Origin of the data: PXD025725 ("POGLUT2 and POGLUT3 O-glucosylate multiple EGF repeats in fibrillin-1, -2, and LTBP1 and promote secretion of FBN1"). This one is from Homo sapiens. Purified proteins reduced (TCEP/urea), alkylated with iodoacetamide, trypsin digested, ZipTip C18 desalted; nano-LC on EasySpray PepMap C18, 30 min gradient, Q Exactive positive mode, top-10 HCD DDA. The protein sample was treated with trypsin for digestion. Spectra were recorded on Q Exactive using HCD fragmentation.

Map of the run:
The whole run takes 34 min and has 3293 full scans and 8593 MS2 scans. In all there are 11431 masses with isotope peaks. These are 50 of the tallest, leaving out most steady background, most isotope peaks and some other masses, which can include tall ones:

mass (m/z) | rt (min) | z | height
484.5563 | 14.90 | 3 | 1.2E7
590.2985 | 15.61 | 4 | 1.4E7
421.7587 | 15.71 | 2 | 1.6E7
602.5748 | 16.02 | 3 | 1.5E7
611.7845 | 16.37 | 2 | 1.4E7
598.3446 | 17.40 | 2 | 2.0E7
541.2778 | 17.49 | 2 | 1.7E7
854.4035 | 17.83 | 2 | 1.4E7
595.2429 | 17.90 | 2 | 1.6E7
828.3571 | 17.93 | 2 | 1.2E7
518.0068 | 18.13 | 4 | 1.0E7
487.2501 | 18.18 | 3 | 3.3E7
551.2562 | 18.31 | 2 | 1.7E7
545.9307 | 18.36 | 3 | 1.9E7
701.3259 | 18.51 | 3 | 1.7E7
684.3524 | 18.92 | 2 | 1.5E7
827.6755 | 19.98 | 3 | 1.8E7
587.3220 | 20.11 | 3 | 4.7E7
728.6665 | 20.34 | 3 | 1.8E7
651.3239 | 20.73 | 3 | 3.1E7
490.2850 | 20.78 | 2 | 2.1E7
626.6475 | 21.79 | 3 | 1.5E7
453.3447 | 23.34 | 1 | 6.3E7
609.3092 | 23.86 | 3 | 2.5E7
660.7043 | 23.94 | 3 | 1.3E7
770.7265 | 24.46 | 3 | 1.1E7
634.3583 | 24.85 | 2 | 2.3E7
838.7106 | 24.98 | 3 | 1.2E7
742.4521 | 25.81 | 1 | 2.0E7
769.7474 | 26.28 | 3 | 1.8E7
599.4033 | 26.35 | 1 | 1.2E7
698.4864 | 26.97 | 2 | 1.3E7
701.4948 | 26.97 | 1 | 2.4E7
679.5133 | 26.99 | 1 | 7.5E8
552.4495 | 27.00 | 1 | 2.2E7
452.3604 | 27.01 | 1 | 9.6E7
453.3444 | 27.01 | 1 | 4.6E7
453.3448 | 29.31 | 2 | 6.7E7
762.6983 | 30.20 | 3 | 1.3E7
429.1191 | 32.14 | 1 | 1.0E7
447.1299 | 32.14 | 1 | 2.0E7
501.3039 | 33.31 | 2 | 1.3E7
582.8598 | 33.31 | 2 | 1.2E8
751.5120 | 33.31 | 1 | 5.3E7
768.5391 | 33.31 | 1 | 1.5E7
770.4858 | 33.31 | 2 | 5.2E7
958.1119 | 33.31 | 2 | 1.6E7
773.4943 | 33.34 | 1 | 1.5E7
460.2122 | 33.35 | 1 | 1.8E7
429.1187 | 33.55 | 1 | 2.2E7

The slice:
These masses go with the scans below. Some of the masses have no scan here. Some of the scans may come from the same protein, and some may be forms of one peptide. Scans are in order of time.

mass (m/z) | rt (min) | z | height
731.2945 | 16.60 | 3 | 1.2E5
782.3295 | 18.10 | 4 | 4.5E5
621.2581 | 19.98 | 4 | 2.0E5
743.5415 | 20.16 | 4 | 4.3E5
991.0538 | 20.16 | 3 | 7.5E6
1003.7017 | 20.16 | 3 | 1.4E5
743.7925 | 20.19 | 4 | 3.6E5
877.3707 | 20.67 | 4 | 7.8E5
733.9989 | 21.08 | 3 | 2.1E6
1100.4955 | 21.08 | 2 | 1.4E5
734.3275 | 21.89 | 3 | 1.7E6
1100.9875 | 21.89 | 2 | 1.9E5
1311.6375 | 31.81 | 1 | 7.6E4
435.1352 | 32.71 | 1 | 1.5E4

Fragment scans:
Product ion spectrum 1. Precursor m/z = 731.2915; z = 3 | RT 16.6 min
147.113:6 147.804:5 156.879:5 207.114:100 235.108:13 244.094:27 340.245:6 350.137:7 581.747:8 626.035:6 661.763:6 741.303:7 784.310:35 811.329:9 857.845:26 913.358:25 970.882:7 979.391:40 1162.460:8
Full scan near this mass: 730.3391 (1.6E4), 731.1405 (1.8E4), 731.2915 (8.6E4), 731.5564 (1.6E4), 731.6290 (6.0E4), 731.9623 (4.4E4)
Peak annotations:
m/z 147.11: y1 +K
m/z 811.33: y7
m/z 581.75: y10^2 +HDV
m/z 661.76: y11^2 +C[Carbamidomethyl]
m/z 784.31: y14^2 +SSA
m/z 857.85: y15^2 +F
m/z 979.39: y17^2 +DQ
m/z 235.11: b2 +SF
m/z 350.14: b3 +D
m/z 913.36: y16-17^2
m/z 207.11: a2
m/z 244.09: internal DQ
Shortlist: {"SFDQFSSAC[Carbamidomethyl]HDVNEC[Carbamidomethyl]SSSK": "90%"}

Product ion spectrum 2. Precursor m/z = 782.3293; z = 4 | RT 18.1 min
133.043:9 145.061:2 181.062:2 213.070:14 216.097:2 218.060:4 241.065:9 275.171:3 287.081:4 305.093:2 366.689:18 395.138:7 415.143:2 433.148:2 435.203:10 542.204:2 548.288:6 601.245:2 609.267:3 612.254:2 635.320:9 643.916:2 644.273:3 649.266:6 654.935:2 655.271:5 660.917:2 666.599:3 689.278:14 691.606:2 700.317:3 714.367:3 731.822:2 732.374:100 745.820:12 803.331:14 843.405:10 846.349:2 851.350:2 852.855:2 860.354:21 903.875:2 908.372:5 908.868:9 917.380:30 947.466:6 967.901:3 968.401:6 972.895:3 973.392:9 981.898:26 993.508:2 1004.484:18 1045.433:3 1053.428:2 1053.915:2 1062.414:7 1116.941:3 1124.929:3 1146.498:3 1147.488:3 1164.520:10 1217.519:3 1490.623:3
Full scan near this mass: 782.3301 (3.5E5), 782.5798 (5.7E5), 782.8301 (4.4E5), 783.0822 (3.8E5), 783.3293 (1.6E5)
Peak annotations:
m/z 275.17: y3 +GAK
m/z 435.20: y4 +C[Carbamidomethyl]
m/z 548.29: y5 +L
m/z 635.32: y6 +S
m/z 732.37: y7 +P
m/z 366.69: y7^2
m/z 947.47: y9 +SQ
m/z 1004.48: y10 +G
m/z 1164.52: y11 +C[Carbamidomethyl]
m/z 241.07: b2 +C[Pyro-carbamidomethyl]P
m/z 395.14: b4 +PG
m/z 542.20: b5 +F
m/z 908.37: b8 +TQH
m/z 1045.43: b9 +H
m/z 1217.52: b11 +TA
m/z 609.27: b11^2
m/z 689.28: b12^2 +C[Carbamidomethyl]
m/z 1490.62: b13 +I
m/z 745.82: b13^2
m/z 803.33: b14^2 +D
m/z 860.35: b15^2 +N
m/z 917.38: b16^2 +N
m/z 981.90: b17^2 +E
m/z 654.94: b17^3
m/z 714.37: y7-18
m/z 843.41: y8-17
m/z 1147.49: y11-17
m/z 851.35: b15-18^2
m/z 908.87: b16-17^2
m/z 972.90: b17-18^2
m/z 973.39: b17-17^2
m/z 1124.93: b20-18^2
m/z 213.07: a2
m/z 145.06: internal GS
m/z 216.10: internal SQ
m/z 218.06: internal C[Carbamidomethyl]G
m/z 287.08: internal C[Carbamidomethyl]GS-18
m/z 305.09: internal C[Carbamidomethyl]GS
m/z 433.15: internal C[Carbamidomethyl]GSQ
m/z 133.04: imm C(cam)
m/z 655.27: b17^3 M+1
Shortlist: {"C[Pyro-carbamidomethyl]PPGFTQHHTAC[Carbamidomethyl]IDNNEC[Carbamidomethyl]GSQPSLC[Carbamidomethyl]GAK": "75%"}

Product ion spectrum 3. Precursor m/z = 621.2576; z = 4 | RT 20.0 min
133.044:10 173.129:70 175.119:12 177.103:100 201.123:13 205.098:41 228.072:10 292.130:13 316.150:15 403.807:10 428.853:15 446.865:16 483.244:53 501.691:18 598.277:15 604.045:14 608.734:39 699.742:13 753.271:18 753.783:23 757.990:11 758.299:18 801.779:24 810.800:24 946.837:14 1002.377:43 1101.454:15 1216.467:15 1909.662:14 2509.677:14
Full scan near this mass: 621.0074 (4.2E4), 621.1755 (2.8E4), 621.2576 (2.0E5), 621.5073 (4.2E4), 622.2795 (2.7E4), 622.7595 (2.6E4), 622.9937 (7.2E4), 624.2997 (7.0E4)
Peak annotations:
m/z 175.12: y1 +R
m/z 483.24: y4 +GNH
m/z 598.28: y5 +D
m/z 758.30: y6 +C[Carbamidomethyl]
m/z 1002.38: y8 +DE
m/z 501.69: y8^2
m/z 1101.45: y9 +V
m/z 1216.47: y10 +D
m/z 608.73: y10^2
m/z 753.27: y12^2 +C[Carbamidomethyl]E
m/z 205.10: b2 +GF
m/z 292.13: b3 +S
m/z 801.78: y13-17^2
m/z 177.10: a2
m/z 173.13: internal SL-28
m/z 201.12: internal SL
m/z 316.15: internal SLD
m/z 133.04: imm C(cam)
Shortlist: {"GFSLDATGLNC[Carbamidomethyl]EDVDEC[Carbamidomethyl]DGNHR selected as M+1": "80%", "GFSLDATGLN[Deamidated]C[Carbamidomethyl]EDVDEC[Carbamidomethyl]DGNHR": "10%"}
The extra dalton could be deamidation or an isotope peak.

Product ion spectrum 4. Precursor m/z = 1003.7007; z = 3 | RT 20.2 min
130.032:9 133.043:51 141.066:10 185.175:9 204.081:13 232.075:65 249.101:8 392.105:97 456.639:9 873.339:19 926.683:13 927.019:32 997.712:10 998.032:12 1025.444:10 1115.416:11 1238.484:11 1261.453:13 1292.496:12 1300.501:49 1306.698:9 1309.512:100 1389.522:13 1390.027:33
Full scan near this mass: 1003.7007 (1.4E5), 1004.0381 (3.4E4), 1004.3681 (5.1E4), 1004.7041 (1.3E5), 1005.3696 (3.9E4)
Peak annotations:
m/z 1025.44: y9
m/z 1115.42: y19^2
m/z 1309.51: y23^2
m/z 873.34: y23^3
m/z 1389.52: y24^2 +C[Carbamidomethyl]
m/z 926.68: y24^3
m/z 232.08: b2 +C[Carbamidomethyl]A
m/z 392.11: b3 +C[Carbamidomethyl]
m/z 1300.50: y23-18^2
m/z 133.04: a1
m/z 204.08: a2
m/z 997.71: parent-18^3
m/z 998.03: parent-17^3
m/z 927.02: y24^3 M+1
m/z 1390.03: y24^2 M+1
Shortlist: {"C[Carbamidomethyl]AC[Carbamidomethyl]PSGFSFDQFSSAC[Carbamidomethyl]HDVNEC[Carbamidomethyl]SSSK and a calcium ion in place of two protons (+37.947 Da), position not fixed by the fragments": "40%"}

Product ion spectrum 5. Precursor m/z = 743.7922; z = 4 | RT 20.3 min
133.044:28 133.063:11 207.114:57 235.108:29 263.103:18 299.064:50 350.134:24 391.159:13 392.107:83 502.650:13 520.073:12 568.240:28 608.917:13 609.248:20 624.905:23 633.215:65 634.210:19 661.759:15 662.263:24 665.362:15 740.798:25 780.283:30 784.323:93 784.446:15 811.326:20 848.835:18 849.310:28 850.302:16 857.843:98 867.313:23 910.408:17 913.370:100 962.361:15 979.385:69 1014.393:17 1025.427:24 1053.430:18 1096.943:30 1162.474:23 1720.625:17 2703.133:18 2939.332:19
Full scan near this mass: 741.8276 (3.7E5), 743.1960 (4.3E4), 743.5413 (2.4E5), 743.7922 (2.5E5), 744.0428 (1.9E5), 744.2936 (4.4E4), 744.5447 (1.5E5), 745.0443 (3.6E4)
Peak annotations:
m/z 568.24: y5
m/z 811.33: y7 +NE
m/z 910.41: y8 +V
m/z 1025.43: y9 +D
m/z 1162.47: y10 +H
m/z 661.76: y11^2 +C[Carbamidomethyl]
m/z 740.80: y13^2 +SA
m/z 784.32: y14^2 +S
m/z 857.84: y15^2 +F
m/z 979.39: y17^2 +DQ
m/z 392.11: b3 +C[Carbamidomethyl]AC[Carbamidomethyl]
m/z 633.22: b6 +PSG
m/z 780.28: b7 +F
m/z 867.31: b8 +S
m/z 1014.39: b9 +F
m/z 848.84: y15-18^2
m/z 913.37: y16-17^2
m/z 849.31: b8-18
m/z 133.04: a1
m/z 207.11: internal FS-28
m/z 235.11: internal FS
m/z 263.10: internal FD
m/z 350.13: internal SFD
m/z 662.26: y11^2 M+1
Shortlist: {"C[Carbamidomethyl]AC[Carbamidomethyl]PSGFSFDQFSSAC[Carbamidomethyl]HDVNEC[Carbamidomethyl]SSSK selected as M+1": "99%"}

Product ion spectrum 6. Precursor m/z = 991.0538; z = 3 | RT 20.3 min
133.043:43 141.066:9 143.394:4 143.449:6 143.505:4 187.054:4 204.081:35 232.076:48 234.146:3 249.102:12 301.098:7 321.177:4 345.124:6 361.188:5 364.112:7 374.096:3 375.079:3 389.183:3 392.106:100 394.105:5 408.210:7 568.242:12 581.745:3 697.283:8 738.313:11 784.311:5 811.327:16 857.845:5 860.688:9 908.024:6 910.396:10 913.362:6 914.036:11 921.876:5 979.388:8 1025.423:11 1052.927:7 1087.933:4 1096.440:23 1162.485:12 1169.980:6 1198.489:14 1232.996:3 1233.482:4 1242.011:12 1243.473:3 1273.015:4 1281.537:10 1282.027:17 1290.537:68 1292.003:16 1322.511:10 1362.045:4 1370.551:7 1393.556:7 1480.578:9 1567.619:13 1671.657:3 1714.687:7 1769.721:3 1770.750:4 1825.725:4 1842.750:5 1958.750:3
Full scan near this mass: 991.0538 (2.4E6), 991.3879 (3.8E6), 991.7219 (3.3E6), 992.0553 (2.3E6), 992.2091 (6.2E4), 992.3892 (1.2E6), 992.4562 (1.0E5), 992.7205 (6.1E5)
Relative to scan 1, this peptide measures about 779.29 Da heavier. The peaks in common include that scan's y7, y10^2, y14^2, y15^2 and y17^2.
Peak annotations:
m/z 234.15: y2 +SK
m/z 321.18: y3 +S
m/z 408.21: y4 +S
m/z 568.24: y5 +C[Carbamidomethyl]
m/z 697.28: y6 +E
m/z 811.33: y7 +N
m/z 910.40: y8 +V
m/z 1025.42: y9 +D
m/z 1162.49: y10 +H
m/z 581.75: y10^2
m/z 1322.51: y11 +C[Carbamidomethyl]
m/z 1393.56: y12 +A
m/z 1480.58: y13 +S
m/z 1567.62: y14 +S
m/z 784.31: y14^2
m/z 1714.69: y15 +F
m/z 857.85: y15^2
m/z 1842.75: y16 +Q
m/z 921.88: y16^2
m/z 979.39: y17^2 +D
m/z 1052.93: y18^2 +F
m/z 1096.44: y19^2 +S
m/z 1169.98: y20^2 +F
m/z 1198.49: y21^2 +G
m/z 1242.01: y22^2 +S
m/z 1290.54: y23^2 +P
m/z 860.69: y23^3
m/z 1370.55: y24^2 +C[Carbamidomethyl]
m/z 914.04: y24^3
m/z 232.08: b2 +C[Carbamidomethyl]A
m/z 392.11: b3 +C[Carbamidomethyl]
m/z 1825.73: y16-17
m/z 913.36: y16-17^2
m/z 1087.93: y19-17^2
m/z 1233.00: y22-18^2
m/z 1233.48: y22-17^2
m/z 1282.03: y23-17^2
m/z 374.10: b3-18
m/z 133.04: a1
m/z 204.08: a2
m/z 364.11: a3
m/z 345.12: internal C[Carbamidomethyl]PS
m/z 389.18: internal PSGF
Shortlist: {"C[Carbamidomethyl]AC[Carbamidomethyl]PSGFSFDQFSSAC[Carbamidomethyl]HDVNEC[Carbamidomethyl]SSSK": "99%"}

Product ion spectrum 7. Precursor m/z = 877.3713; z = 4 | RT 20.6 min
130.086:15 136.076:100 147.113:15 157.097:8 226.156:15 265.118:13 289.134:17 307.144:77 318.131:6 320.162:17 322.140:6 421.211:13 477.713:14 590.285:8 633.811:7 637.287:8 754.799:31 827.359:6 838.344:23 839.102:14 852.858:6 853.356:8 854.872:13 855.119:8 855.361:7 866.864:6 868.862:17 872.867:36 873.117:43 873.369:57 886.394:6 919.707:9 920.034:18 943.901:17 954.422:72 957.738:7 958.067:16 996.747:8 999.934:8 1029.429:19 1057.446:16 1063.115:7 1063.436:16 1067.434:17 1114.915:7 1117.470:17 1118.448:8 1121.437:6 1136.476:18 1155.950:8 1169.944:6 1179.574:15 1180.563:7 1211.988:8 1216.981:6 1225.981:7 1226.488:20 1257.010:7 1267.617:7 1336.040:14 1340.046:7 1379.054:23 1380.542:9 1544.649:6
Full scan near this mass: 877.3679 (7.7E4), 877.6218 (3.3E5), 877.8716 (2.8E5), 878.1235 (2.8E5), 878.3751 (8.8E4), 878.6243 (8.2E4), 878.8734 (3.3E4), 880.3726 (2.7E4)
Peak annotations:
m/z 147.11: y1 +K
m/z 307.14: y2 +C[Carbamidomethyl]
m/z 954.42: y7
m/z 477.71: y7^2
m/z 1179.57: y9 +PK
m/z 590.29: y9^2
m/z 633.81: y10^2 +S
m/z 999.93: y16^2
m/z 1379.05: y23^2
m/z 919.71: y23^3
m/z 1029.43: y26^3 +TDI
m/z 1063.12: y27^3 +T
m/z 1117.47: y28^3 +Y
m/z 1136.48: y29^3 +G
m/z 157.10: b2 +VG
m/z 320.16: b3 +Y
m/z 421.21: b4 +T
m/z 637.29: b6 +TD
m/z 130.09: y1-17
m/z 289.13: y2-18
m/z 1067.43: y17-18^2
m/z 872.87: parent-18^4
m/z 873.12: parent-17^4
m/z 226.16: internal PK
m/z 265.12: internal YT
m/z 318.13: internal TTD
m/z 322.14: internal GYT
m/z 136.08: imm Y
m/z 873.37: parent-17^4 M+1
m/z 920.03: y23^3 M+1
Shortlist: {"VGYTTDISGTSC[Carbamidomethyl]IDLDEC[Carbamidomethyl]SQSPKPC[Carbamidomethyl]NYIC[Carbamidomethyl]K + a calcium ion in place of two protons (+37.947 Da) (site open)": "40%"}

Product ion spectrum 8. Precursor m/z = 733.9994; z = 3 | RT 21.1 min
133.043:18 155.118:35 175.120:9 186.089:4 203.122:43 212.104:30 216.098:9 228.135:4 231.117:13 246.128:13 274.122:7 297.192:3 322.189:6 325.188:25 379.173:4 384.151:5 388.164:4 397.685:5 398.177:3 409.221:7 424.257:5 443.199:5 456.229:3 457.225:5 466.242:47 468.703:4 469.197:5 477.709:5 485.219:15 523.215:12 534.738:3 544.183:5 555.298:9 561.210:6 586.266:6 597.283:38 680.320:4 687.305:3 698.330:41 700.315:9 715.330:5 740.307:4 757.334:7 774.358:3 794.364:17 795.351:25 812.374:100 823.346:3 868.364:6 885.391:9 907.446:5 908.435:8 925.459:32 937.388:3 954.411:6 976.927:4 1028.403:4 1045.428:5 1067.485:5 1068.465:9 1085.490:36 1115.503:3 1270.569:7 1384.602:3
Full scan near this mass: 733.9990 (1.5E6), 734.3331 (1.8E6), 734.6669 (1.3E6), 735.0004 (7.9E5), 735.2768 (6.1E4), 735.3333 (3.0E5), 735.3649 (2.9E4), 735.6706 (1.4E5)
Peak annotations:
m/z 175.12: y1 +R
m/z 322.19: y2 +F
m/z 409.22: y3 +S
m/z 466.24: y4 +G
m/z 597.28: y5 +M
m/z 698.33: y6 +T
m/z 812.37: y7 +N
m/z 925.46: y8 +I
m/z 1085.49: y9 +C[Carbamidomethyl]
m/z 1270.57: y11 +GQ
m/z 1384.60: y12 +N
m/z 823.35: y14^2 +C[Carbamidomethyl]T
m/z 231.12: b2 +VM
m/z 555.30: b5 +PNL
m/z 715.33: b6 +C[Carbamidomethyl]
m/z 1115.50: b10
m/z 680.32: y6-18
m/z 794.36: y7-18
m/z 795.35: y7-17
m/z 397.69: y7-18^2
m/z 398.18: y7-17^2
m/z 907.45: y8-18
m/z 908.44: y8-17
m/z 1067.49: y9-18
m/z 1068.47: y9-17
m/z 534.74: y9-17^2
m/z 976.93: y17-17^2
m/z 203.12: a2
m/z 186.09: internal GQ
m/z 212.10: internal PN
m/z 216.10: internal TN
m/z 228.14: internal NL
m/z 246.13: internal LC[Carbamidomethyl]-28
m/z 274.12: internal LC[Carbamidomethyl]
m/z 325.19: internal PNL
m/z 388.16: internal NLC[Carbamidomethyl]
m/z 456.23: internal MPNL
m/z 485.22: internal PNLC[Carbamidomethyl]
m/z 586.27: internal PNLC[Carbamidomethyl]T
m/z 700.32: internal PNLC[Carbamidomethyl]TN
m/z 133.04: imm C(cam)
Shortlist: {"VMPNLC[Carbamidomethyl]TNGQC[Carbamidomethyl]INTMGSFR": "99%"}

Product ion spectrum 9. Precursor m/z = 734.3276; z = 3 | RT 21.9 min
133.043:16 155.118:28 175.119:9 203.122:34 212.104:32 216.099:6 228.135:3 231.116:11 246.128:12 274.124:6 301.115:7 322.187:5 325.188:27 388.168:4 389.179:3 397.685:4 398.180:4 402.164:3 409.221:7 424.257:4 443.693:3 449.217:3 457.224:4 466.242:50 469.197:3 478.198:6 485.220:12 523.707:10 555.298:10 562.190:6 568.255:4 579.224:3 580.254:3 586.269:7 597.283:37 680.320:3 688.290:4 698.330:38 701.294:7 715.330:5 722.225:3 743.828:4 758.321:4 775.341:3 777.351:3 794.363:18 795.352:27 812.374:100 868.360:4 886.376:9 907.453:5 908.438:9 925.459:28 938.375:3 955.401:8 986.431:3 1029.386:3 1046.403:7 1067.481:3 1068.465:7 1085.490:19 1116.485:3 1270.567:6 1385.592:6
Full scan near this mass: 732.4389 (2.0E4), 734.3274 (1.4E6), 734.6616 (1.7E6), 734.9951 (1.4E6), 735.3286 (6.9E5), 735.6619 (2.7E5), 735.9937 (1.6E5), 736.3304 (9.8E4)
Against scan 8, this peptide measures about 0.98 Da heavier. The peaks in common include that scan's y3, y4, y5, y6, y7, y8, y9 and y11. Shifted by that mass: scan 8's b10 to 1116.49, y12 to 1385.59.
Peak annotations:
m/z 175.12: y1 +R
m/z 322.19: y2 +F
m/z 409.22: y3 +S
m/z 466.24: y4 +G
m/z 597.28: y5 +M
m/z 698.33: y6 +T
m/z 812.37: y7 +N
m/z 925.46: y8 +I
m/z 1085.49: y9 +C[Carbamidomethyl]
m/z 1270.57: y11 +GQ
m/z 1385.59: y12 +N[Deamidated]
m/z 743.83: y13^2 +T
m/z 231.12: b2 +VM
m/z 555.30: b5 +PNL
m/z 715.33: b6 +C[Carbamidomethyl]
m/z 1116.49: b10
m/z 449.22: y4-17
m/z 580.25: y5-17
m/z 680.32: y6-18
m/z 794.36: y7-18
m/z 795.35: y7-17
m/z 397.69: y7-18^2
m/z 398.18: y7-17^2
m/z 907.45: y8-18
m/z 908.44: y8-17
m/z 1067.48: y9-18
m/z 1068.47: y9-17
m/z 203.12: a2
m/z 212.10: internal PN
m/z 216.10: internal NT
m/z 228.14: internal NL
m/z 246.13: internal LC[Carbamidomethyl]-28
m/z 274.12: internal LC[Carbamidomethyl]
m/z 301.12: internal N[Deamidated]GQ
m/z 325.19: internal PNL
m/z 388.17: internal NLC[Carbamidomethyl]
m/z 402.16: internal TN[Deamidated]GQ
m/z 485.22: internal PNLC[Carbamidomethyl]
m/z 586.27: internal PNLC[Carbamidomethyl]T
m/z 701.29: internal PNLC[Carbamidomethyl]TN[Deamidated]
m/z 133.04: imm C(cam)
Shortlist: {"VMPNLC[Carbamidomethyl]TN[Deamidated]GQC[Carbamidomethyl]INTMGSFR": "98%"}

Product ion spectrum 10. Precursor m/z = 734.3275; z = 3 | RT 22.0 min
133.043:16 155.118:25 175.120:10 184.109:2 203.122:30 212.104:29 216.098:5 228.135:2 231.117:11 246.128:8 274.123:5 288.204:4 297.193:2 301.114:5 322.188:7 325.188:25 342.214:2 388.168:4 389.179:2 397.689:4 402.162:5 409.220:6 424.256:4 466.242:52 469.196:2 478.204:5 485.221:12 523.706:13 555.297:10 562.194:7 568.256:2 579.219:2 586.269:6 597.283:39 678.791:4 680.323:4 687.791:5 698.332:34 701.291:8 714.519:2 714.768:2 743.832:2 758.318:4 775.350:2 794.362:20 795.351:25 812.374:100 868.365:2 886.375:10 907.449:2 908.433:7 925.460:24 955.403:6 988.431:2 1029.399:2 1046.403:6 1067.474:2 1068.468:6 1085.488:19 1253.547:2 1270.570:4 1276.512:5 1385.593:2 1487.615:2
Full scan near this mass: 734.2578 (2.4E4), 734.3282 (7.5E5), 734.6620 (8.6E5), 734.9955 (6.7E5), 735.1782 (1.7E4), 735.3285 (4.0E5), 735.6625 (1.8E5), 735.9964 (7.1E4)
Same precursor as scan 9 and at about the same time. Recurring here: that scan's y5, y6, y7, y8, y9, y11, y12 and y13^2.
Peak annotations:
m/z 175.12: y1 +R
m/z 322.19: y2 +F
m/z 409.22: y3 +S
m/z 466.24: y4 +G
m/z 597.28: y5 +M
m/z 698.33: y6 +T
m/z 812.37: y7 +N
m/z 925.46: y8 +I
m/z 1085.49: y9 +C[Carbamidomethyl]
m/z 1270.57: y11 +GQ
m/z 1385.59: y12 +N[Deamidated]
m/z 743.83: y13^2 +T
m/z 231.12: b2 +VM
m/z 555.30: b5 +PNL
m/z 988.43: b9
m/z 1276.51: b11 +QC[Carbamidomethyl]
m/z 680.32: y6-18
m/z 794.36: y7-18
m/z 795.35: y7-17
m/z 397.69: y7-18^2
m/z 907.45: y8-18
m/z 908.43: y8-17
m/z 1067.47: y9-18
m/z 1068.47: y9-17
m/z 1253.55: y11-17
m/z 203.12: a2
m/z 184.11: internal PN-28
m/z 212.10: internal PN
m/z 216.10: internal NT
m/z 228.14: internal NL
m/z 246.13: internal LC[Carbamidomethyl]-28
m/z 274.12: internal LC[Carbamidomethyl]
m/z 301.11: internal N[Deamidated]GQ
m/z 325.19: internal PNL
m/z 388.17: internal NLC[Carbamidomethyl]
m/z 402.16: internal TN[Deamidated]GQ
m/z 485.22: internal PNLC[Carbamidomethyl]
m/z 586.27: internal PNLC[Carbamidomethyl]T
m/z 701.29: internal PNLC[Carbamidomethyl]TN[Deamidated]
m/z 133.04: imm C(cam)
Shortlist: {"VMPNLC[Carbamidomethyl]TN[Deamidated]GQC[Carbamidomethyl]INTMGSFR": "98%"}

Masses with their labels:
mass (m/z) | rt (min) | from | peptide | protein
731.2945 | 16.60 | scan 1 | SFDQFSSAC[Carbamidomethyl]HDVNEC[Carbamidomethyl]SSSK | FBN2
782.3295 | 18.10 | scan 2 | C[Pyro-carbamidomethyl]PPGFTQHHTAC[Carbamidomethyl]IDNNEC[Carbamidomethyl]GSQPSLC[Carbamidomethyl]GAK (uncertain) | FBN2, if the peptide is right
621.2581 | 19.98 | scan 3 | GFSLDATGLNC[Carbamidomethyl]EDVDEC[Carbamidomethyl]DGNHR selected as M+1 (uncertain) | FBN2
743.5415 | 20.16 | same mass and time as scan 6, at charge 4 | C[Carbamidomethyl]AC[Carbamidomethyl]PSGFSFDQFSSAC[Carbamidomethyl]HDVNEC[Carbamidomethyl]SSSK | FBN2
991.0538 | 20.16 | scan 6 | C[Carbamidomethyl]AC[Carbamidomethyl]PSGFSFDQFSSAC[Carbamidomethyl]HDVNEC[Carbamidomethyl]SSSK | FBN2
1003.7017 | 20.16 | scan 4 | C[Carbamidomethyl]AC[Carbamidomethyl]PSGFSFDQFSSAC[Carbamidomethyl]HDVNEC[Carbamidomethyl]SSSK, carrying a calcium ion in place of two protons (+37.947 Da) at an undetermined site (only a guess) | FBN2, if the peptide is right
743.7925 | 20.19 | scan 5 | C[Carbamidomethyl]AC[Carbamidomethyl]PSGFSFDQFSSAC[Carbamidomethyl]HDVNEC[Carbamidomethyl]SSSK selected as M+1 | FBN2
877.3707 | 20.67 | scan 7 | VGYTTDISGTSC[Carbamidomethyl]IDLDEC[Carbamidomethyl]SQSPKPC[Carbamidomethyl]NYIC[Carbamidomethyl]K with a calcium ion in place of two protons (+37.947 Da); the site is not settled (only a guess) | FBN2, if the peptide is right
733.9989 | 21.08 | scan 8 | VMPNLC[Carbamidomethyl]TNGQC[Carbamidomethyl]INTMGSFR | FBN2
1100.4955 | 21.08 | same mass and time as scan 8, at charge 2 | VMPNLC[Carbamidomethyl]TNGQC[Carbamidomethyl]INTMGSFR | FBN2
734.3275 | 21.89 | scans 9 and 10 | VMPNLC[Carbamidomethyl]TN[Deamidated]GQC[Carbamidomethyl]INTMGSFR | FBN2
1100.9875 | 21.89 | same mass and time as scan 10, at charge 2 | VMPNLC[Carbamidomethyl]TN[Deamidated]GQC[Carbamidomethyl]INTMGSFR | FBN2
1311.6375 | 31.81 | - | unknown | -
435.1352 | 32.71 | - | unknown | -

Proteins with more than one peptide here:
- Scans 1, 3, 5, 6, 8, 9 and 10: 4 peptides of Fibrillin-2 (FBN2, P35556). These scans cover residues 2455-2473, 2602-2623 and 2678-2703 of its 2912 residues. Scans 2, 4 and 7 may belong here too.